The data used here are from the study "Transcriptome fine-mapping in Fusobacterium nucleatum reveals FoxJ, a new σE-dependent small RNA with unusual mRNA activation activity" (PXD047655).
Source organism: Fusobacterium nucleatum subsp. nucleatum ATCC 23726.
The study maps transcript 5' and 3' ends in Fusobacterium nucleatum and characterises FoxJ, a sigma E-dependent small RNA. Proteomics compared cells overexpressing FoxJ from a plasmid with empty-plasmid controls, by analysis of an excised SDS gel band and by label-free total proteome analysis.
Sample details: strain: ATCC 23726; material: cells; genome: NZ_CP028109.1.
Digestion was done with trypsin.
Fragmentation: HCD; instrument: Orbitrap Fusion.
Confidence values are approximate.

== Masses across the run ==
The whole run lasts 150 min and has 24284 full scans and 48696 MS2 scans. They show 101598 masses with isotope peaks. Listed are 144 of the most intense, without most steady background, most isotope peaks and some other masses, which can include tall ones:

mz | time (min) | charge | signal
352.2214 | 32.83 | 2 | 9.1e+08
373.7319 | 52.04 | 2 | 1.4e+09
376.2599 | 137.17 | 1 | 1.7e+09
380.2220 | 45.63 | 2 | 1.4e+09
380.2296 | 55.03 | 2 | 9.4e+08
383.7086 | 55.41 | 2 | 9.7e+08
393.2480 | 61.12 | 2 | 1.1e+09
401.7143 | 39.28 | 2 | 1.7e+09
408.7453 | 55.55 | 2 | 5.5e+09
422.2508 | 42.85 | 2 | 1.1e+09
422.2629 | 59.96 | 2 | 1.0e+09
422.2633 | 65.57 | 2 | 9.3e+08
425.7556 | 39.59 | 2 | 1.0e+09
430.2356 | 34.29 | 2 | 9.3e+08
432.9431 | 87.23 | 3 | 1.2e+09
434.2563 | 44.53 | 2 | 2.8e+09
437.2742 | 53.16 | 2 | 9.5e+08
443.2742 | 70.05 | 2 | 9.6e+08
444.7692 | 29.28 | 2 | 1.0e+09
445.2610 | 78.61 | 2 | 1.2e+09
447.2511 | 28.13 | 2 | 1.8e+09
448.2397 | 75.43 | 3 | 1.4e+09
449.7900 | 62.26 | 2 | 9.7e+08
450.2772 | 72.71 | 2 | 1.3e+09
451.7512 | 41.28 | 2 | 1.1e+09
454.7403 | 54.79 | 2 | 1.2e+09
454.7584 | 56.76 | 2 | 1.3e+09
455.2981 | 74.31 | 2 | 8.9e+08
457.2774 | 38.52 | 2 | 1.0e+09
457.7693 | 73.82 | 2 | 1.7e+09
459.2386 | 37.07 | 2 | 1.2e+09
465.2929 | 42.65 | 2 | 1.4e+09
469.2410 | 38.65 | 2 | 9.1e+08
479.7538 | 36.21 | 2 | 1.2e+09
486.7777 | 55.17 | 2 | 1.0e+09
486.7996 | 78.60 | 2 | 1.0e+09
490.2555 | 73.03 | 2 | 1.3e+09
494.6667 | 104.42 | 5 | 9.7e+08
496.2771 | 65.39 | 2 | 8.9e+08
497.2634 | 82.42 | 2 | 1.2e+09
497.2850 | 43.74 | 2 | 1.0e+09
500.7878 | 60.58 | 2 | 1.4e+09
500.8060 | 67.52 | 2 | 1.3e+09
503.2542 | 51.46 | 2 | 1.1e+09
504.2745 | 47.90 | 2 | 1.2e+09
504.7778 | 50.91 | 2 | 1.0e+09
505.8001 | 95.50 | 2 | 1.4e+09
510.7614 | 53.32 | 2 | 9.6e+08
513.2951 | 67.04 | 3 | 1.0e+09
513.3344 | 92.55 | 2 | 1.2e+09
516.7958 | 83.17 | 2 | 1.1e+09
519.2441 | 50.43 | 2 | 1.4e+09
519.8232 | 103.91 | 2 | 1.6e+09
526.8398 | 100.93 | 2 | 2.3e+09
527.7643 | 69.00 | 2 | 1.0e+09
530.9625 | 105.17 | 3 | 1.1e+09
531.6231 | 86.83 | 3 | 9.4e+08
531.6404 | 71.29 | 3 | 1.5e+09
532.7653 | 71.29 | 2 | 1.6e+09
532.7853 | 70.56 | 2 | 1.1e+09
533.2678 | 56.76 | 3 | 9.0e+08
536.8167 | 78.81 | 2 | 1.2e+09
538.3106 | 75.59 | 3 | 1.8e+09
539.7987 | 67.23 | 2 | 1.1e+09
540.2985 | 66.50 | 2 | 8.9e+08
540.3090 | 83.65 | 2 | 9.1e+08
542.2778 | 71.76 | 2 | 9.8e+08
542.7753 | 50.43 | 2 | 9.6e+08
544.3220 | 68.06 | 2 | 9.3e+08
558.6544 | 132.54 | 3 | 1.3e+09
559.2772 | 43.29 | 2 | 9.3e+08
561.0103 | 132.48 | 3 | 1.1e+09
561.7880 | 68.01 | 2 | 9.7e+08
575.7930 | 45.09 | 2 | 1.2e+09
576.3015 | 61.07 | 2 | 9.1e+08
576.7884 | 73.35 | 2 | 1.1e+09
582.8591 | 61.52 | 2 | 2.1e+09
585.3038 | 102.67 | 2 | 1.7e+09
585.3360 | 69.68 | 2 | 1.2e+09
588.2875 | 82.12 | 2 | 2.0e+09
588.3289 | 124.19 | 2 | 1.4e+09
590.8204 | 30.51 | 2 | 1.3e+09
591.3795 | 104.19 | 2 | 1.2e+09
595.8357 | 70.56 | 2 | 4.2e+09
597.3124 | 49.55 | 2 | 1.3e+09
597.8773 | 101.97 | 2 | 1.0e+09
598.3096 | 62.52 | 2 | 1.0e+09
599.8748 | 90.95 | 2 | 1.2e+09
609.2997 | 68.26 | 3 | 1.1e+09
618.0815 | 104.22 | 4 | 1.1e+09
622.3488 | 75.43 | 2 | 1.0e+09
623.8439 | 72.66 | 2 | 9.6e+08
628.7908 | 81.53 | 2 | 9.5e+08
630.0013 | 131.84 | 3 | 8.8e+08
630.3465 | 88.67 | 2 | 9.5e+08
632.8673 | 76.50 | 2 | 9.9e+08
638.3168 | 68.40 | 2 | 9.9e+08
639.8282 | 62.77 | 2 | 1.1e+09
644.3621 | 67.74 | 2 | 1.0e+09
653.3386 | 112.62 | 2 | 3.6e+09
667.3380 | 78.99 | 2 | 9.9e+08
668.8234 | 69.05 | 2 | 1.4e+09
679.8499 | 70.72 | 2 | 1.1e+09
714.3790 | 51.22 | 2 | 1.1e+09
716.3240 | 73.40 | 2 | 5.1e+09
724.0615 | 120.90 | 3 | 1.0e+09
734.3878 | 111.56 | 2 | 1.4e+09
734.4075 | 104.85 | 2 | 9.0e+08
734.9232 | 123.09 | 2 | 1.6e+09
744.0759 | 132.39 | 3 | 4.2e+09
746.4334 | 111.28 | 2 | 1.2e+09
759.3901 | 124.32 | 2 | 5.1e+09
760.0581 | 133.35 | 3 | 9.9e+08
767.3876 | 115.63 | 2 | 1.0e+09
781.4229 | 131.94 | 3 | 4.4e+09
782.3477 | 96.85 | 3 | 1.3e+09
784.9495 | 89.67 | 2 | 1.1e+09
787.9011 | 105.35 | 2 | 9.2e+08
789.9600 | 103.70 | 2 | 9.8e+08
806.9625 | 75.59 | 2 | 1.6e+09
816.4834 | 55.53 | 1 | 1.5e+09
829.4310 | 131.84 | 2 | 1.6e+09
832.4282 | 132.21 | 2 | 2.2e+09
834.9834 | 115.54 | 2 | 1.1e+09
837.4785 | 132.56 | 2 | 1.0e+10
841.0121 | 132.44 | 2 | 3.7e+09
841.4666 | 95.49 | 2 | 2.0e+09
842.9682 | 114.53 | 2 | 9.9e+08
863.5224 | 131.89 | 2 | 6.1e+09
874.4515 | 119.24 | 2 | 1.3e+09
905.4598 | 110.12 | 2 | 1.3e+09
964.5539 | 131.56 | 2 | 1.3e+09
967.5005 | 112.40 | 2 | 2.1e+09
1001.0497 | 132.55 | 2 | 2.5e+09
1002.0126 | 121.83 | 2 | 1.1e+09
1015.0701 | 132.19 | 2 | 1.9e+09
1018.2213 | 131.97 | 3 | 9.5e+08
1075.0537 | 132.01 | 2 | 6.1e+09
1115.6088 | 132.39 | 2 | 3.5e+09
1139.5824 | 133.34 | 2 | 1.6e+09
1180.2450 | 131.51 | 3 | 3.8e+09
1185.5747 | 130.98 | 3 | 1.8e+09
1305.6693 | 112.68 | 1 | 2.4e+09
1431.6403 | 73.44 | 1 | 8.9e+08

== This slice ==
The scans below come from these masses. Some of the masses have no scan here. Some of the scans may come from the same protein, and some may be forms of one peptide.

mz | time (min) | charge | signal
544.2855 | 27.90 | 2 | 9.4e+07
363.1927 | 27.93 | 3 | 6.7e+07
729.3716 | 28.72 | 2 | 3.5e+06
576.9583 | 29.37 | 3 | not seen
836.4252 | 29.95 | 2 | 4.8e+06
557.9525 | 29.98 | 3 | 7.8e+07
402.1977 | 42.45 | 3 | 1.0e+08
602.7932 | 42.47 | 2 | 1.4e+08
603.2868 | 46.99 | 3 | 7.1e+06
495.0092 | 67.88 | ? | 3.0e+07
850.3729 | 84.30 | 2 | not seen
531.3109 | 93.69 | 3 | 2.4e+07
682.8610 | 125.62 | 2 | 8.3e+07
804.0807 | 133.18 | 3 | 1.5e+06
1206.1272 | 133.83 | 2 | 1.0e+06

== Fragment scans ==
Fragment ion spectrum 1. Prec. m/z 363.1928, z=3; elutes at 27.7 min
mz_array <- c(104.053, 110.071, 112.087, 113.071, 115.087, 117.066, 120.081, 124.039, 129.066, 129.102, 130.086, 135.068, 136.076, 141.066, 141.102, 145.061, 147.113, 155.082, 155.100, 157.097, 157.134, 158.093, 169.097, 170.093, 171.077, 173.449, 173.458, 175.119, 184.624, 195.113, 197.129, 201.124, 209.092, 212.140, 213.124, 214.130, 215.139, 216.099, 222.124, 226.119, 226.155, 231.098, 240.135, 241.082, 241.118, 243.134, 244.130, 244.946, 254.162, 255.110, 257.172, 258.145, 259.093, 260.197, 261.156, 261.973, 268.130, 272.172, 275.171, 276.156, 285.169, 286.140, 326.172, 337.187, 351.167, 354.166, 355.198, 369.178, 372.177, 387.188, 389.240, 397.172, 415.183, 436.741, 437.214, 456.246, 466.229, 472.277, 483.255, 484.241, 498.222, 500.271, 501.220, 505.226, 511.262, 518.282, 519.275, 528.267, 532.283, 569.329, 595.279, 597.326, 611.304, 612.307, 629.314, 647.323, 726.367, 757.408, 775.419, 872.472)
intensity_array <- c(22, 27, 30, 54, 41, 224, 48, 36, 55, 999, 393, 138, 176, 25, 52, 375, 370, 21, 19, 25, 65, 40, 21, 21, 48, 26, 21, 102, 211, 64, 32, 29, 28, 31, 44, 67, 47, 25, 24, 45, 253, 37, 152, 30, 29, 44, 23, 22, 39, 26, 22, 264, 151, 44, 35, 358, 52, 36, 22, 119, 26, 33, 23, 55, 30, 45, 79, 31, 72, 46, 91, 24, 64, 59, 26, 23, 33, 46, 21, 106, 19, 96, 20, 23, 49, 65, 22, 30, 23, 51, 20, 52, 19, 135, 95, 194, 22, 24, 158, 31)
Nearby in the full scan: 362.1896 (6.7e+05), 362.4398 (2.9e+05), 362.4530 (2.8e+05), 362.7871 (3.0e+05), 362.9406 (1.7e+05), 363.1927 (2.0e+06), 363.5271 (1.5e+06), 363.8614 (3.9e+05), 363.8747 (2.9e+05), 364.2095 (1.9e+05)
Labelled peaks: y1 at 147.113; y2 at 276.156; y3 at 389.240; y4 at 518.282; y5 at 647.323; y6 at 775.419; y7 at 872.472; y7²⁺ at 436.741; b2 at 145.061; b3 at 216.099; y1-H2O at 129.102; y1-NH3 at 130.086; y2-H2O at 258.145; y4-H2O at 500.271; y5-H2O at 629.314; y6-H2O at 757.408; a2 at 117.066; int(GAP) at 226.119; int(PKE-H2O) at 337.187; int(EEI-H2O) at 354.166; int(PKE) at 355.198; int(KEE-H2O) at 369.178; int(EEI) at 372.177; int(KEE) at 387.188; int(PKEE) at 484.241; int(EEIE) at 501.220; int(PKEEI) at 597.326; int(PKEEIE) at 726.367
Proposed peptides:
* SGAPKEEIEK [0.99]
From: Putative enoyl-[acyl-carrier-protein] reductase II (fabI, D5RC53)

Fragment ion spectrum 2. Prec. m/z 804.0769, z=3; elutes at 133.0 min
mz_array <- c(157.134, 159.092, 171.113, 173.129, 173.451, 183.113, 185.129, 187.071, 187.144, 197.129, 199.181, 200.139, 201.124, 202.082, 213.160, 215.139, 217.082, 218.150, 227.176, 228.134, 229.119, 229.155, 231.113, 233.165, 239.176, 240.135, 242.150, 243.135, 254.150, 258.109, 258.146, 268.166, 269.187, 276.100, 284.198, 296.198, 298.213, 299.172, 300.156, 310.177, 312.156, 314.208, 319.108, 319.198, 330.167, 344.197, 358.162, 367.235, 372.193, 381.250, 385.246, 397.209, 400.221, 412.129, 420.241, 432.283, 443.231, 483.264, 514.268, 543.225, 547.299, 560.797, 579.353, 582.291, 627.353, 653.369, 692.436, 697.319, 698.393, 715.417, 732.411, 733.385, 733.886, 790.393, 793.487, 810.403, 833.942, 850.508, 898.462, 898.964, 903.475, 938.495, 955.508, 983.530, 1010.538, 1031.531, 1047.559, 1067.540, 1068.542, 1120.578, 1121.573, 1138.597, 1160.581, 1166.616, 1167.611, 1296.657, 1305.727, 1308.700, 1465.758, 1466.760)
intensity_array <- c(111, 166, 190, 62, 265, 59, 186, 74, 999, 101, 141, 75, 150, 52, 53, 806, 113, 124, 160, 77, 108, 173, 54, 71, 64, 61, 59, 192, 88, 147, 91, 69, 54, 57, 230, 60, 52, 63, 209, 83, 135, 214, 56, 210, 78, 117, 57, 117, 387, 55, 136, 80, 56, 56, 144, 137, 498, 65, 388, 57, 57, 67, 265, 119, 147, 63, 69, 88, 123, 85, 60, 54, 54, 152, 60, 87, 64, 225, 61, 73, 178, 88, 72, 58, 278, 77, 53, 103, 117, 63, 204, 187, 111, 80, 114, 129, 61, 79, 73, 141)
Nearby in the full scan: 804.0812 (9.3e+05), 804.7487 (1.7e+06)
Labelled peaks: y2 at 218.150; y3 at 319.198; y4 at 432.283; y5 at 579.353; y6 at 692.436; y7 at 793.487; y8 at 850.508; y9 at 1010.538; y10 at 1138.597; y12 at 1308.700; b3 at 372.193; b4 at 443.231; b5 at 514.268; b6 at 627.353; b7 at 698.393; y2-H2O at 200.139; y2-NH3 at 201.124; y10-H2O at 1120.578; y10-NH3 at 1121.573; y10-H2O²⁺ at 560.797; a2 at 231.113; a3 at 344.197; int(GAE) at 258.109; int(AM[Oxidation]G) at 276.100; int(GIQ) at 299.172; int(EGI) at 300.156; int(C[Carbamidomethyl]GT) at 319.108
Proposed peptides:
* [Gln->pyro-Glu]-QFLAALAM[Oxidation]GAEGIQC[Carbamidomethyl]GTIFLTAK [0.99]
From: Putative enoyl-[acyl-carrier-protein] reductase II (fabI, D5RC53)

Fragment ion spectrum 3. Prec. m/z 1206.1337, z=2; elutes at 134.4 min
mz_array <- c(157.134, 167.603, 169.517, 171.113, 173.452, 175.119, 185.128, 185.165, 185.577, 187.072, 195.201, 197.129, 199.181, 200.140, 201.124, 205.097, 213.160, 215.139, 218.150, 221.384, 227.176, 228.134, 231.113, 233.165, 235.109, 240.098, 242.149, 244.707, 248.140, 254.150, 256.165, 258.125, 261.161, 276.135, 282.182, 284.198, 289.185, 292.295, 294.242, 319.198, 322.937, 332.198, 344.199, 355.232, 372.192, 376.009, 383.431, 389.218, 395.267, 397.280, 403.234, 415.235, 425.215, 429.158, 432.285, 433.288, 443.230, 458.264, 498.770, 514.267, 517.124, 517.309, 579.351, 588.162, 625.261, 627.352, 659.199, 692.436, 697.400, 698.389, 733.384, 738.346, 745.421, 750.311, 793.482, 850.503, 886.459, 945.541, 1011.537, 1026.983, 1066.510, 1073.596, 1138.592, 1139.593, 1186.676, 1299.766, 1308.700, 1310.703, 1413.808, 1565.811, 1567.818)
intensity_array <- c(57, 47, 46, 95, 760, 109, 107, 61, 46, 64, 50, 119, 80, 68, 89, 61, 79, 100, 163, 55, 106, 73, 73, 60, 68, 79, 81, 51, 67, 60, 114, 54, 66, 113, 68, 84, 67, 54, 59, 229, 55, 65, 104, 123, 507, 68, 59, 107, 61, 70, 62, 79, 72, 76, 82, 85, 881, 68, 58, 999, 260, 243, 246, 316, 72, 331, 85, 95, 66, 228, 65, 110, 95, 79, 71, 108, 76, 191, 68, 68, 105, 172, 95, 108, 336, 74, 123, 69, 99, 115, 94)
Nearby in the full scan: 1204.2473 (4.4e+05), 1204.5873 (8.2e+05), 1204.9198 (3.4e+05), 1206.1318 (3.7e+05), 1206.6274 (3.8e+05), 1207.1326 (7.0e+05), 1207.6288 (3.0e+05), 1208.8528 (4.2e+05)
Relative to scan 2, the neutral mass is about 1.04 Da heavier. Recurring here: that scan's y3, y4, y5, y6, y7, y8, y10 and y12.
Labelled peaks: y2 at 218.150; y3 at 319.198; y4 at 432.285; y5 at 579.351; y6 at 692.436; y7 at 793.482; y8 at 850.503; y10 at 1138.592; y12 at 1308.700; y15 at 1565.811; b2 at 276.135; b3 at 389.218; y2-H2O at 200.140; y2-NH3 at 201.124; b2-H2O at 258.125; b3-NH3 at 372.192; b4-NH3 at 443.230; b5-NH3 at 514.267; b6-NH3 at 627.352; b7-H2O at 697.400; b7-NH3 at 698.389; a2 at 248.140; int(LA-CO) at 157.134; int(GI) at 171.113; int(LA) at 185.128; int(EG) at 187.072; int(TI-H2O) at 197.129; int(TI) at 215.139; int(FL-CO) at 233.165; int(IQ) at 242.149; int(LAA) at 256.165; int(FL) at 261.161; int(FLA) at 332.198; int(FLAA) at 403.234; y10 iso1 at 1139.593
Proposed peptides:
* QFLAALAMGAEGIQC[Carbamidomethyl]GTIFLTAK [0.99]
From: Putative enoyl-[acyl-carrier-protein] reductase II (fabI, D5RC53)

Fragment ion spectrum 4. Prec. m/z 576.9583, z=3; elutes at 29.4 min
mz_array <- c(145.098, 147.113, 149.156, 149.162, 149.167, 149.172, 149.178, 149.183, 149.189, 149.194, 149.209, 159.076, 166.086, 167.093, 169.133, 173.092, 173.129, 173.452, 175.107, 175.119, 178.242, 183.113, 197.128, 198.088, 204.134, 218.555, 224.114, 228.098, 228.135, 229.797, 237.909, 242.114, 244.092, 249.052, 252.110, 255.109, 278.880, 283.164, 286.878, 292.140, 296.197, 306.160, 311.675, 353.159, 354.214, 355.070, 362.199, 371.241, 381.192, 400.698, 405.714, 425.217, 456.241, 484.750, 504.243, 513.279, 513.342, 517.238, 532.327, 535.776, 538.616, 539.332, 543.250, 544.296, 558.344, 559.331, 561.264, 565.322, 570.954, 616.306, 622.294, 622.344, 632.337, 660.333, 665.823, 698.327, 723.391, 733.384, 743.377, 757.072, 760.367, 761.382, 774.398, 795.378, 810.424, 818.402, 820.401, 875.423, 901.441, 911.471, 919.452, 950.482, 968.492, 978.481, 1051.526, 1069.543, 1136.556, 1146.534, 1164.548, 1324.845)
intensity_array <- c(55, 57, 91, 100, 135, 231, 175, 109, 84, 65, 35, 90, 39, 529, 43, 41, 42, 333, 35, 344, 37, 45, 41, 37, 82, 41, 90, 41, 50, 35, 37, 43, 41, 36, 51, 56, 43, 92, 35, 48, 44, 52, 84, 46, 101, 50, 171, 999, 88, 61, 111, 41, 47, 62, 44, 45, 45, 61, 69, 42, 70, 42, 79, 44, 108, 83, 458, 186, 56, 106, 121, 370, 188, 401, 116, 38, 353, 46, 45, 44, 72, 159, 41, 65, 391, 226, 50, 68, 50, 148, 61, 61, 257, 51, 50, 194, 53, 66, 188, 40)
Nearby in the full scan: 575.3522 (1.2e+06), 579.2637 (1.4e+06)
Labelled peaks: y1 at 175.119; y3 at 371.241; y4 at 565.322; y4²⁺ at 283.164; y5 at 622.344; y5²⁺ at 311.675; y6 at 723.391; y6²⁺ at 362.199; y7 at 810.424; y7²⁺ at 405.714; y8 at 911.471; y8²⁺ at 456.241; y9 at 968.492; y9²⁺ at 484.750; y10 at 1069.543; y15³⁺ at 538.616; b5 at 561.264; b6 at 660.333; b7 at 761.382; b7²⁺ at 381.192; b8 at 818.402; b9 at 919.452; b12 at 1164.548; y3-NH3 at 354.214; y9-H2O at 950.482; y10-H2O at 1051.526; b2-NH3 at 255.109; b5-H2O at 543.250; b8-H2O²⁺ at 400.698; b9-H2O at 901.441; b12-H2O at 1146.534; a6 at 632.337; a7 at 733.384; a12 at 1136.556; prec-H2O³⁺ at 570.954; int(TG) at 159.076; int(PV-CO) at 169.133; int(PV) at 197.128; int(GH[Carbamidomethyl]-CO) at 224.114; int(GH[Carbamidomethyl]) at 252.110; int(H[Carbamidomethyl]P) at 292.140; int(TGH[Carbamidomethyl]) at 353.159
Proposed peptides:
* DRSTTVTGTSTGH[Carbamidomethyl]PVR [0.90]
From: Putative enoyl-[acyl-carrier-protein] reductase II (fabI, D5RC53)

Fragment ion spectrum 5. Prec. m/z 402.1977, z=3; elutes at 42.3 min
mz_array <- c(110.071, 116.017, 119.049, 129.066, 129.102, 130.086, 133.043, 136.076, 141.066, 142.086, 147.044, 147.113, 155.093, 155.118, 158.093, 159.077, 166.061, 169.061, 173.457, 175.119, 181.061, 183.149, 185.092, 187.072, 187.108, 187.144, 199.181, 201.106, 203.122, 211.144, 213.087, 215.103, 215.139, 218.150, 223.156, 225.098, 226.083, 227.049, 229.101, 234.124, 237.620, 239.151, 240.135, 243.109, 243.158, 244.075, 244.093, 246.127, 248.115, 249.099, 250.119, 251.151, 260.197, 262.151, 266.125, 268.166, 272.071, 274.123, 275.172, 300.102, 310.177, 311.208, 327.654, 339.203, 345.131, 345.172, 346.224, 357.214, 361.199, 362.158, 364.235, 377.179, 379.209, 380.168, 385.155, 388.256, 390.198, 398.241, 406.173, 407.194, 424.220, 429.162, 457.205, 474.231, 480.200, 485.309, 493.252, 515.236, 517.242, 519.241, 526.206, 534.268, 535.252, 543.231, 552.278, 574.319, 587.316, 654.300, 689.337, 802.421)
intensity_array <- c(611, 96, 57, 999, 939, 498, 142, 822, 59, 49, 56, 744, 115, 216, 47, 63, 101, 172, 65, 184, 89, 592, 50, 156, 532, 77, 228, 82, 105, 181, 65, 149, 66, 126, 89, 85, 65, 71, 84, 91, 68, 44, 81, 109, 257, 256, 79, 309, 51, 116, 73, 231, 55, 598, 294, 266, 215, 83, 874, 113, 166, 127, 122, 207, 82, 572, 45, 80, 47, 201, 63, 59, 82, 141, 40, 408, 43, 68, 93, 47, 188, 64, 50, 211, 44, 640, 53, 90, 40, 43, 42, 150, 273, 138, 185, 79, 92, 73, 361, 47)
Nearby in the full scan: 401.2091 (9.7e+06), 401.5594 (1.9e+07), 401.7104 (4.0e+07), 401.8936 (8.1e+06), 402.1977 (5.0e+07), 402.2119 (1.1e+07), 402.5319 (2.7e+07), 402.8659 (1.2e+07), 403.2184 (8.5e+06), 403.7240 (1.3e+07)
Labelled peaks: y1 at 147.113; y2 at 310.177; y3 at 424.220; y4 at 552.278; y5 at 689.337; y5²⁺ at 345.172; y6 at 802.421; y1-H2O at 129.102; y1-NH3 at 130.086; y3-NH3 at 407.194; y4-H2O at 534.268; y4-NH3 at 535.252; b2-H2O at 272.071; b3-H2O at 385.155; int(LIH) at 364.235; int(IHQ) at 379.209; int(HQN) at 380.168; int(QNY) at 406.173; int(IHQN) at 493.252; int(HQNY) at 543.231; Imm-H at 110.071; Imm-C(cam) at 133.043; Imm-Y at 136.076
Proposed peptides:
* EC[Carbamidomethyl]LIHQNYK [0.99]
From: Putative enoyl-[acyl-carrier-protein] reductase II (fabI, D5RC53)

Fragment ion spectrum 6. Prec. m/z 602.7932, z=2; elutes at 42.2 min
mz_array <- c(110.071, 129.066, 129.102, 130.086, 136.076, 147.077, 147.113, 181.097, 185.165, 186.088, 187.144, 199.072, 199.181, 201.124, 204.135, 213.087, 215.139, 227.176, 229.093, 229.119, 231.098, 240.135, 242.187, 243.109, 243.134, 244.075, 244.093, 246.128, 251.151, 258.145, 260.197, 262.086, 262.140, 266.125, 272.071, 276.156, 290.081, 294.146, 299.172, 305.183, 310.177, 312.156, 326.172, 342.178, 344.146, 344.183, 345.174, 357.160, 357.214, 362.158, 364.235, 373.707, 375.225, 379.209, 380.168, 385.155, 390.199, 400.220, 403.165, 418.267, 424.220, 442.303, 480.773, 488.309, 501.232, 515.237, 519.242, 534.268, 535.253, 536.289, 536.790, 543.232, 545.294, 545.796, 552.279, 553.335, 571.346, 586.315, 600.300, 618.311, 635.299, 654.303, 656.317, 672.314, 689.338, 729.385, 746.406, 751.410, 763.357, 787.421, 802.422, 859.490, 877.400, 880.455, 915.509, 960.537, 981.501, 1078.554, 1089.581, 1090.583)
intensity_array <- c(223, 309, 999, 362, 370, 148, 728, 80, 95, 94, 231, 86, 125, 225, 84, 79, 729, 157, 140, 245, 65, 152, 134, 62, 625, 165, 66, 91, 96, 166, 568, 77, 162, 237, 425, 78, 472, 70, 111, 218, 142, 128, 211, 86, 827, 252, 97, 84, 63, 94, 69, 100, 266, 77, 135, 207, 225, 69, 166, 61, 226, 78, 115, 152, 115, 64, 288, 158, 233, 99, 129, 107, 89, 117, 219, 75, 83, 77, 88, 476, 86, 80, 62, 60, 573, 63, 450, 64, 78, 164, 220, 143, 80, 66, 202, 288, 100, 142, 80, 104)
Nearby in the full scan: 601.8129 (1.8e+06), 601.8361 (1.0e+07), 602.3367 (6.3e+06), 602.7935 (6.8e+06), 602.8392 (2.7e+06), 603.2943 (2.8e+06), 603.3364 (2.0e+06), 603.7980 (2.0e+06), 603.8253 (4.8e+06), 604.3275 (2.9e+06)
The same neutral mass as scan 5, in a different charge state and at about the same time. Recurring here: scan 5's y1, y2, y3, y4, y5, y5²⁺ and y6.
Labelled peaks: y1 at 147.113; y2 at 310.177; y3 at 424.220; y4 at 552.279; y5 at 689.338; y5²⁺ at 345.174; y6 at 802.422; y7 at 915.509; b2 at 290.081; b3 at 403.165; y1-H2O at 129.102; y1-NH3 at 130.086; y4-H2O at 534.268; y4-NH3 at 535.253; y5-NH3 at 672.314; b2-H2O at 272.071; b3-H2O at 385.155; b5-H2O at 635.299; b6-H2O at 763.357; b7-H2O at 877.400; a2 at 262.086; int(LIH) at 364.235; int(IHQ) at 379.209; int(HQN) at 380.168; int(HQNY) at 543.232; Imm-H at 110.071; Imm-Y at 136.076
Proposed peptides:
* EC[Carbamidomethyl]LIHQNYK [0.99]
From: Putative enoyl-[acyl-carrier-protein] reductase II (fabI, D5RC53)
Likely co-fragmented peptide: IETLKVENEK/2 at m/z 601.84, with b2 at 243.134; y2 at 276.156; b3 at 344.183; y3 at 390.199; y4 at 519.242; y5 at 618.311; y6 at 746.406; y7 at 859.490; y8 at 960.537; y9 at 1089.581

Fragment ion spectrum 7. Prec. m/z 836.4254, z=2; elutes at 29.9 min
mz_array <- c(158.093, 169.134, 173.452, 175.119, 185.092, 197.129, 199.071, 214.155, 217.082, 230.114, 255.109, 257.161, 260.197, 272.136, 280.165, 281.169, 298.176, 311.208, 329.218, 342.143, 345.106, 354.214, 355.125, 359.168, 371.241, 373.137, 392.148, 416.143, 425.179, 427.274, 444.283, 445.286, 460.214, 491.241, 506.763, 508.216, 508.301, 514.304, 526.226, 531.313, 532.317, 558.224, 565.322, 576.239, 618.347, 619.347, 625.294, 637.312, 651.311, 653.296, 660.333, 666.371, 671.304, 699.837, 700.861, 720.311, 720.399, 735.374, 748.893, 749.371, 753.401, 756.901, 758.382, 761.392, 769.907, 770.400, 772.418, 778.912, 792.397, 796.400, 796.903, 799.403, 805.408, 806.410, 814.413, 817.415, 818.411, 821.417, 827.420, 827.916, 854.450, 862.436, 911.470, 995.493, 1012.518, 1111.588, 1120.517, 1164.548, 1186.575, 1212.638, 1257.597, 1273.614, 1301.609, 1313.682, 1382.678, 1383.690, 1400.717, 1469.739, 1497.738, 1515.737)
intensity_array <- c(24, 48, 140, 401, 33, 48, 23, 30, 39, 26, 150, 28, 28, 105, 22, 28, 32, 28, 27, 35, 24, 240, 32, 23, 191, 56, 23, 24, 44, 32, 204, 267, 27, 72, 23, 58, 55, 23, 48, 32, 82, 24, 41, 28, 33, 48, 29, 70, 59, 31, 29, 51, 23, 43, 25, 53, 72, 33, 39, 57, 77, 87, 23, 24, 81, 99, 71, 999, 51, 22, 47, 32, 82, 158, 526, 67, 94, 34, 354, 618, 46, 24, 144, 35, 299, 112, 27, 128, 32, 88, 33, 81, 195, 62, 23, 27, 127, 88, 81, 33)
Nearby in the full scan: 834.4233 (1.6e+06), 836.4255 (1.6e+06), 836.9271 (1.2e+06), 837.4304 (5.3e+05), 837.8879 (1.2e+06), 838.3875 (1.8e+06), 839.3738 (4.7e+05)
Compared with scan 4, the neutral mass is about 57.02 Da lighter. Recurring here: that scan's b6, b12, y1 and y3. Moved by the same mass: that scan's y4 to 508.301, y5 to 565.322, y6 to 666.371, y7 to 753.401, y8 to 854.450.
Labelled peaks: y1 at 175.119; y3 at 371.241; y4 at 508.301; y5 at 565.322; y6 at 666.371; y7 at 753.401; y8 at 854.450; y9 at 911.470; y10 at 1012.518; y10²⁺ at 506.763; y11 at 1111.588; y12 at 1212.638; y13 at 1313.682; y14 at 1400.717; y14²⁺ at 700.861; y15²⁺ at 778.912; b2 at 272.136; b3 at 359.168; b4 at 460.214; b6 at 660.333; b12 at 1164.548; b13 at 1301.609; b13²⁺ at 651.311; b14²⁺ at 699.837; b15 at 1497.738; b15²⁺ at 749.371; y1-NH3 at 158.093; y2-NH3 at 257.161; y3-NH3 at 354.214; y10-NH3 at 995.493; y14-NH3 at 1383.690; y15-H2O²⁺ at 769.907; y15-NH3²⁺ at 770.400; b2-NH3 at 255.109; b3-NH3 at 342.143; a13 at 1273.614; a15 at 1469.739; prec-H2O²⁺ at 827.420; prec-NH3²⁺ at 827.916; int(PV-CO) at 169.134; int(PV) at 197.129
Proposed peptides:
* DRSTTVTGTSTGHPVR [0.99]
From: Putative enoyl-[acyl-carrier-protein] reductase II (fabI, D5RC53)

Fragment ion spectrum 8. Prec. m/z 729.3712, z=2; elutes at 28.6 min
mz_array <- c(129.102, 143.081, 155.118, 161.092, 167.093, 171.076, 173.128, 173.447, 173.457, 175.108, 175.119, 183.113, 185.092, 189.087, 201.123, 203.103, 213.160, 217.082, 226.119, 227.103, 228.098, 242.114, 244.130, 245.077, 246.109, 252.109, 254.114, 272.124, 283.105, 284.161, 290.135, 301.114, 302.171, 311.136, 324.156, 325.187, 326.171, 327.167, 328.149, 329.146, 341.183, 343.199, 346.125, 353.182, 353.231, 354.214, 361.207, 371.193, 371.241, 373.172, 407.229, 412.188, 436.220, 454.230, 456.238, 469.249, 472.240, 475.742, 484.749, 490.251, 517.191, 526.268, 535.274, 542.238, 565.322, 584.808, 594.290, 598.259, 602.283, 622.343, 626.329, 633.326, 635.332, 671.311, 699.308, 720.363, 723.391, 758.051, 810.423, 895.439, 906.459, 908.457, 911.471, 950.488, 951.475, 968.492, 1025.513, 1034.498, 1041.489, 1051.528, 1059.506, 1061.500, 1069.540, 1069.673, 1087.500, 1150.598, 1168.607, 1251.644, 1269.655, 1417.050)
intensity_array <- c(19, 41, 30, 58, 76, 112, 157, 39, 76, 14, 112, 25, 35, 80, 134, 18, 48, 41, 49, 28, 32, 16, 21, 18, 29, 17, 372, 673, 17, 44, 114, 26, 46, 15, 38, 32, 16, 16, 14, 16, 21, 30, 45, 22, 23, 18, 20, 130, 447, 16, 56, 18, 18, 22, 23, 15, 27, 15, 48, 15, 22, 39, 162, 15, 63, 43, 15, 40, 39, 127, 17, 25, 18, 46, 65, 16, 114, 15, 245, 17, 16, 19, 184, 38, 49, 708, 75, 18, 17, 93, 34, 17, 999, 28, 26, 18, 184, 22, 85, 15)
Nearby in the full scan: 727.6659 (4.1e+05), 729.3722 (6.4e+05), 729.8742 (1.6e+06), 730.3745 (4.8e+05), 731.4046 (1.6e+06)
Compared with scan 7, this peptide measures about 214.11 Da lighter. Recurring here: scan 7's y1 and y3. Moved by the same mass: that scan's b13 to 1087.500 (b11 here).
Labelled peaks: y1 at 175.119; y3 at 371.241; y4 at 565.322; y5 at 622.343; y6 at 723.391; y7 at 810.423; y8 at 911.471; y8²⁺ at 456.238; y9 at 968.492; y9²⁺ at 484.749; y10 at 1069.540; y10²⁺ at 535.274; y11 at 1168.607; y11²⁺ at 584.808; y12 at 1269.655; y12²⁺ at 635.332; b2 at 189.087; b3 at 290.135; b5 at 490.251; b11 at 1087.500; y3-H2O at 353.231; y3-NH3 at 354.214; y9-H2O at 950.488; y9-H2O²⁺ at 475.742; y10-H2O at 1051.528; y10-H2O²⁺ at 526.268; y11-H2O at 1150.598; y12-H2O at 1251.644; y12-H2O²⁺ at 626.329; b2-H2O at 171.076; b3-H2O at 272.124; b4-H2O at 371.193; b5-H2O at 472.240; a2 at 161.092; a11 at 1059.506; prec-H2O²⁺ at 720.363; int(TV-CO) at 173.128; int(TT-CO) at 175.108; int(TV-H2O) at 183.113; int(TT-H2O) at 185.092; int(TV) at 201.123; int(TT) at 203.103; int(GTS-H2O) at 228.098; int(GTS) at 246.109; int(GH[Carbamidomethyl]) at 252.109; int(TTV-H2O) at 284.161; int(TTV) at 302.171
Proposed peptides:
* STTVTGTSTGH[Carbamidomethyl]PVR [0.90]
From: Putative enoyl-[acyl-carrier-protein] reductase II (fabI, D5RC53)

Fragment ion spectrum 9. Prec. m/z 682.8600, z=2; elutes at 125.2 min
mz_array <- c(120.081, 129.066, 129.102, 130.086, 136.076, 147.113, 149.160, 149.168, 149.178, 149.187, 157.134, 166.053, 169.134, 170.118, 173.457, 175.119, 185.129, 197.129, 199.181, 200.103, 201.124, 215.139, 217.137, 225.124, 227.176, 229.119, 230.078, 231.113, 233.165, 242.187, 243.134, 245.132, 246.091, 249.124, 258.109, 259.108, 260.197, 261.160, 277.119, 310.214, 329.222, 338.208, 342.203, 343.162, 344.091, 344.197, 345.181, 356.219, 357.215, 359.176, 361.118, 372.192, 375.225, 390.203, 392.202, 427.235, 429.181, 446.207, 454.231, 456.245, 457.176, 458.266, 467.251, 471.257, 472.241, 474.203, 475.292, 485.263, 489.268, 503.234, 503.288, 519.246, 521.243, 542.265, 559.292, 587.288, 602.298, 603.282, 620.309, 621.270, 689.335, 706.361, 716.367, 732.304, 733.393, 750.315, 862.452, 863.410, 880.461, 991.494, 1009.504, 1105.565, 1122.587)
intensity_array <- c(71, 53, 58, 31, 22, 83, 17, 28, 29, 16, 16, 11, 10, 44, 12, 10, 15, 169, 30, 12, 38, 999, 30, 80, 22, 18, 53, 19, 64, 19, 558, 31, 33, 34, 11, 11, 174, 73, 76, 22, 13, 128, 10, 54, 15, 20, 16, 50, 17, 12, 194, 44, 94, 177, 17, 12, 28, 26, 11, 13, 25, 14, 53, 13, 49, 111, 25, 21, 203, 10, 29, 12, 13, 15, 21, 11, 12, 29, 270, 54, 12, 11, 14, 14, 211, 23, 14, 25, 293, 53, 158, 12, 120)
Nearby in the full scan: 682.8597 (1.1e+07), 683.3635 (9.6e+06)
Labelled peaks: y1 at 147.113; y2 at 260.197; y3 at 375.225; y4 at 489.268; y5 at 620.309; y6 at 733.393; y7 at 880.461; y8 at 1009.504; y9 at 1122.587; b2 at 243.134; b3 at 356.219; b4 at 485.263; y1-H2O at 129.102; y1-NH3 at 130.086; y2-H2O at 242.187; y3-H2O at 357.215; y4-H2O at 471.257; y4-NH3 at 472.241; y5-H2O at 602.298; y5-NH3 at 603.282; y6-NH3 at 716.367; y7-H2O at 862.452; y8-H2O at 991.494; y9-NH3 at 1105.565; b2-H2O at 225.124; b3-H2O at 338.208; b4-H2O at 467.251; a2 at 215.139; int(IL-CO) at 199.181; int(DL-CO) at 201.124; int(LM-CO) at 217.137; int(IL) at 227.176; int(DL) at 229.119; int(ND) at 230.078; int(FL-CO) at 233.165; int(LM) at 245.132; int(MN) at 246.091; int(EF-CO) at 249.124; int(EF-H2O) at 259.108; int(FL) at 261.160; int(EF) at 277.119; int(NDL) at 343.162; int(LMN) at 359.176; int(MND) at 361.118; int(LEF-H2O) at 372.192; int(LEF) at 390.203; int(FLM) at 392.202; int(LMND) at 474.203; int(ILEF) at 503.288; int(EFLM) at 521.243; Imm-F at 120.081
Proposed peptides:
* EILEFLMNDLK [0.99]
From: Putative enoyl-[acyl-carrier-protein] reductase II (fabI, D5RC53)

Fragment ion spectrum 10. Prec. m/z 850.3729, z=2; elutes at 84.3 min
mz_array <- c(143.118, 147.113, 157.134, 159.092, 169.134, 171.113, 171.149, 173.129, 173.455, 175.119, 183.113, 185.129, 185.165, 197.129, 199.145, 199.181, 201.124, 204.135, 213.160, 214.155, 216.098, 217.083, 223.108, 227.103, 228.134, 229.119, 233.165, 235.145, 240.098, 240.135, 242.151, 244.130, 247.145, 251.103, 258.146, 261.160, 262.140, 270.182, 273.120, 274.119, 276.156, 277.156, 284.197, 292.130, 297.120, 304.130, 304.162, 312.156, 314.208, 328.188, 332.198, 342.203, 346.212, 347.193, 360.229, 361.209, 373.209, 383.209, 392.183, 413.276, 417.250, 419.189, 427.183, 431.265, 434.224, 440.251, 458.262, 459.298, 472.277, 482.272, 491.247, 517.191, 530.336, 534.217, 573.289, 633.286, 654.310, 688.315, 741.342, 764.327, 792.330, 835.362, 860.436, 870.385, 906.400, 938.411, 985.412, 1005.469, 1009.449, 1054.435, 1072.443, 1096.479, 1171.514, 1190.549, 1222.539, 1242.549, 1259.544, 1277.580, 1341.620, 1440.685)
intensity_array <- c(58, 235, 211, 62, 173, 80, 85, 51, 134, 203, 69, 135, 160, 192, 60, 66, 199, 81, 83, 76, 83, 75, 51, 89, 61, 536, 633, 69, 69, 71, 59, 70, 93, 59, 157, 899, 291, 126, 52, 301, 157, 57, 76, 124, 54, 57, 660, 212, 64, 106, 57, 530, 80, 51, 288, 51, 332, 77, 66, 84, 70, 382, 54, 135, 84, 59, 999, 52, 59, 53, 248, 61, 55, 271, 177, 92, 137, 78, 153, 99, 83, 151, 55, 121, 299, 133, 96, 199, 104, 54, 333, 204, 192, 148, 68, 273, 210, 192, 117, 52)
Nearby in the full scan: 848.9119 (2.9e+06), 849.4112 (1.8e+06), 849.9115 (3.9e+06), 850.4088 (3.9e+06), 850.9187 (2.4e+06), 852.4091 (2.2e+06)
Labelled peaks: y1 at 175.119; y2 at 304.162; y3 at 419.189; y4 at 534.217; y5 at 633.286; y6 at 764.327; y7 at 835.362; y8 at 906.400; y9 at 1005.469; y11 at 1190.549; y12 at 1277.580; b3 at 292.130; y4-NH3 at 517.191; b3-H2O at 274.119; int(VAA) at 242.151; int(SGQ) at 273.120
Proposed peptides:
* GSFMSGQVAAMVN[Deamidated]DER [0.99]
From: Putative enoyl-[acyl-carrier-protein] reductase II (fabI, D5RC53)

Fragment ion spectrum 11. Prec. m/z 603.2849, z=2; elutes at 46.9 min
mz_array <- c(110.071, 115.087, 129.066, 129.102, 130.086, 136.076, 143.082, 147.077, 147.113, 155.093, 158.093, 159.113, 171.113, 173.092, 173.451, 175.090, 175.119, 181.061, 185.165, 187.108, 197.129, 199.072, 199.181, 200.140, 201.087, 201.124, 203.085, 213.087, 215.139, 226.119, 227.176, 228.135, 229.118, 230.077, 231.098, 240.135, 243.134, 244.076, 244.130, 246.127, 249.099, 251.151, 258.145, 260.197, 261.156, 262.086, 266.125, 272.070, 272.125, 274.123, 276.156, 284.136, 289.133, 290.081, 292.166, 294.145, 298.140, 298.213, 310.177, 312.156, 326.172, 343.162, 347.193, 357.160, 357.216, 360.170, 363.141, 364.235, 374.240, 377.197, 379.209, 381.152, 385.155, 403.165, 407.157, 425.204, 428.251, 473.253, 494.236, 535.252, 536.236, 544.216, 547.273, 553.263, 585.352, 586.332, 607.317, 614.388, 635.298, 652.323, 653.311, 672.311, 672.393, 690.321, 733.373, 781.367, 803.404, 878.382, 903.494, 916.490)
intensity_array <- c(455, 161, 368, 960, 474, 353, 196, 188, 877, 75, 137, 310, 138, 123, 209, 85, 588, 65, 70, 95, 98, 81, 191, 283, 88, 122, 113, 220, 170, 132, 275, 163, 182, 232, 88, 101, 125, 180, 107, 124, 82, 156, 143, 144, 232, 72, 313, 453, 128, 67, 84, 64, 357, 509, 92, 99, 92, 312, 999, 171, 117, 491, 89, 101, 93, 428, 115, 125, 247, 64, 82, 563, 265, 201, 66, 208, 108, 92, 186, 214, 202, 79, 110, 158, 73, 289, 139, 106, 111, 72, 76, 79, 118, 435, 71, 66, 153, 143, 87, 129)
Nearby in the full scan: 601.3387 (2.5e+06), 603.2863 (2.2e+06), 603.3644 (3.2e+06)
Against scan 6, this peptide measures about 0.98 Da heavier. The peaks in common include scan 6's b2, b3, y1 and y2. Shifted by that mass: scan 6's y3 to 425.204, y4 to 553.263, y5 to 690.321, y6 to 803.404, y7 to 916.490.
Labelled peaks: y1 at 147.113; y2 at 310.177; y3 at 425.204; y4 at 553.263; y5 at 690.321; y6 at 803.404; y7 at 916.490; b2 at 290.081; b3 at 403.165; b5 at 653.311; b6 at 781.367; y1-H2O at 129.102; y1-NH3 at 130.086; y2-H2O at 292.166; y4-H2O at 535.252; y4-NH3 at 536.236; b2-H2O at 272.070; b3-H2O at 385.155; b5-H2O at 635.298; b7-H2O at 878.382; a2 at 262.086; int(LIH) at 364.235; int(IHQ) at 379.209; int(HQN[Deamidated]) at 381.152; int(QN[Deamidated]Y) at 407.157; int(IHQN[Deamidated]) at 494.236; int(HQN[Deamidated]Y) at 544.216; Imm-H at 110.071; Imm-Y at 136.076
Proposed peptides:
* EC[Carbamidomethyl]LIHQN[Deamidated]YK [0.99]
From: Putative enoyl-[acyl-carrier-protein] reductase II (fabI, D5RC53)

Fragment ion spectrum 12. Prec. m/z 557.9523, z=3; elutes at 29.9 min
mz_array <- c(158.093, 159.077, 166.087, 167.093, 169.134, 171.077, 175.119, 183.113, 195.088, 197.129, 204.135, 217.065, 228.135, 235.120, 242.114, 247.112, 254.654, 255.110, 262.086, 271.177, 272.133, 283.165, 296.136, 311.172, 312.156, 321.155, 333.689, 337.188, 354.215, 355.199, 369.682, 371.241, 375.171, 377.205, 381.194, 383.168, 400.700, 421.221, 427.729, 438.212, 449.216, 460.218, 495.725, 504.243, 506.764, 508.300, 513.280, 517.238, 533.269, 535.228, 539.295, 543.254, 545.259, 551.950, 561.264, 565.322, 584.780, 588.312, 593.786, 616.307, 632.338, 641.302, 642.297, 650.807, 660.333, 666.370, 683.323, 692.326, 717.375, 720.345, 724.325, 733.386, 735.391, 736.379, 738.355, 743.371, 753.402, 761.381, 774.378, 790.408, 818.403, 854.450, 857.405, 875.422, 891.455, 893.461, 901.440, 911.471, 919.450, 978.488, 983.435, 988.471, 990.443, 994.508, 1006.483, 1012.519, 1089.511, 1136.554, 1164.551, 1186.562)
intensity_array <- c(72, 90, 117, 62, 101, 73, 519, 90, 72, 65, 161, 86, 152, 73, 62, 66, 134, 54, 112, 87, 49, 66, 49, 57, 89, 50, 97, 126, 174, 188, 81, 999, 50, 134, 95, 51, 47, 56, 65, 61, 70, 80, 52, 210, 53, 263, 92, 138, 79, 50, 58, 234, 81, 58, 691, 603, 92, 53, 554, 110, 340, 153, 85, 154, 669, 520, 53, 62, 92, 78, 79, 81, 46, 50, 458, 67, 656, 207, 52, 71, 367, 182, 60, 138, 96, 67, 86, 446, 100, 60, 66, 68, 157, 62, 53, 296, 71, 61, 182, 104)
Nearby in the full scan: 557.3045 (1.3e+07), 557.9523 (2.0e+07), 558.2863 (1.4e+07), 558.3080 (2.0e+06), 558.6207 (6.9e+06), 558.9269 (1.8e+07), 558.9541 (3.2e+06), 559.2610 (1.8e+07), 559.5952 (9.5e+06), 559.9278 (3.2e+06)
The same neutral mass as scan 7, in a different charge state and at about the same time. The peaks in common include that scan's y4, y5, y6, y7, y8, y9, y10 and y10²⁺.
Labelled peaks: y1 at 175.119; y3 at 371.241; y4 at 508.300; y4²⁺ at 254.654; y5 at 565.322; y5²⁺ at 283.165; y6 at 666.370; y6²⁺ at 333.689; y7 at 753.402; y7²⁺ at 377.205; y8 at 854.450; y8²⁺ at 427.729; y9 at 911.471; y10 at 1012.519; y10²⁺ at 506.764; b2 at 272.133; b4 at 460.218; b5 at 561.264; b6 at 660.333; b7 at 761.381; b7²⁺ at 381.194; b8 at 818.403; b9 at 919.450; b10 at 1006.483; b12 at 1164.551; y1-NH3 at 158.093; y3-NH3 at 354.215; y7-H2O at 735.391; y7-NH3 at 736.379; y9-H2O at 893.461; y10-H2O at 994.508; b2-NH3 at 255.110; b5-H2O at 543.254; b7-H2O at 743.371; b8-H2O²⁺ at 400.700; b9-H2O at 901.440; b10-H2O at 988.471; b11-H2O at 1089.511; b11-H2O²⁺ at 545.259; a5 at 533.269; a6 at 632.338; a7 at 733.386; a8 at 790.408; a9 at 891.455; a10 at 978.488; a12 at 1136.554; prec-H2O³⁺ at 551.950; int(TG) at 159.077; int(GH-CO) at 167.093; int(PV-CO) at 169.134; int(GH) at 195.088; int(PV) at 197.129; int(HP) at 235.120; int(TGH) at 296.136; int(STGH) at 383.168
Proposed peptides:
* DRSTTVTGTSTGHPVR [0.99]
From: Putative enoyl-[acyl-carrier-protein] reductase II (fabI, D5RC53)
Likely co-fragmented peptide: GAVM[Oxidation]NPVDHPHGGGEGK/3 at m/z 558.93, with y2 at 204.135; b3 at 228.135; b4 at 375.171; y6 at 504.243; y7 at 641.302; y8 at 738.355; y10 at 990.443; y12 at 1186.562

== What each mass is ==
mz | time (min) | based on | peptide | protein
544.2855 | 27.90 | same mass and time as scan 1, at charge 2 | SGAPKEEIEK | fabI
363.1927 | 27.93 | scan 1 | SGAPKEEIEK | fabI
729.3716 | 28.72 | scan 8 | STTVTGTSTGH[Carbamidomethyl]PVR | fabI
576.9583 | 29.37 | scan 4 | DRSTTVTGTSTGH[Carbamidomethyl]PVR | fabI
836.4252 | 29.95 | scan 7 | DRSTTVTGTSTGHPVR | fabI
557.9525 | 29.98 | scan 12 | DRSTTVTGTSTGHPVR | fabI
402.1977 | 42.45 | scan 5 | EC[Carbamidomethyl]LIHQNYK | fabI
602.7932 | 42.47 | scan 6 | EC[Carbamidomethyl]LIHQNYK | fabI
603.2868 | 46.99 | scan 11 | EC[Carbamidomethyl]LIHQN[Deamidated]YK | fabI
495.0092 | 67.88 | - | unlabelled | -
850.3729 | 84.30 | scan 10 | GSFMSGQVAAMVN[Deamidated]DER | fabI
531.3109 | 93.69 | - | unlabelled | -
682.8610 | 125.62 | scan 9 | EILEFLMNDLK | fabI
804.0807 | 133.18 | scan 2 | [Gln->pyro-Glu]-QFLAALAM[Oxidation]GAEGIQC[Carbamidomethyl]GTIFLTAK | fabI
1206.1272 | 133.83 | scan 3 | QFLAALAMGAEGIQC[Carbamidomethyl]GTIFLTAK | fabI

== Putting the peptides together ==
- Scans 1, 2, 3, 4, 5, 6, 7, 8, 9, 10, 11 and 12: 7 peptides of Putative enoyl-[acyl-carrier-protein] reductase II (fabI, D5RC53). These scans cover residues 177-208, 216-231, 247-256, 274-289 and 293-303 of its 318 residues.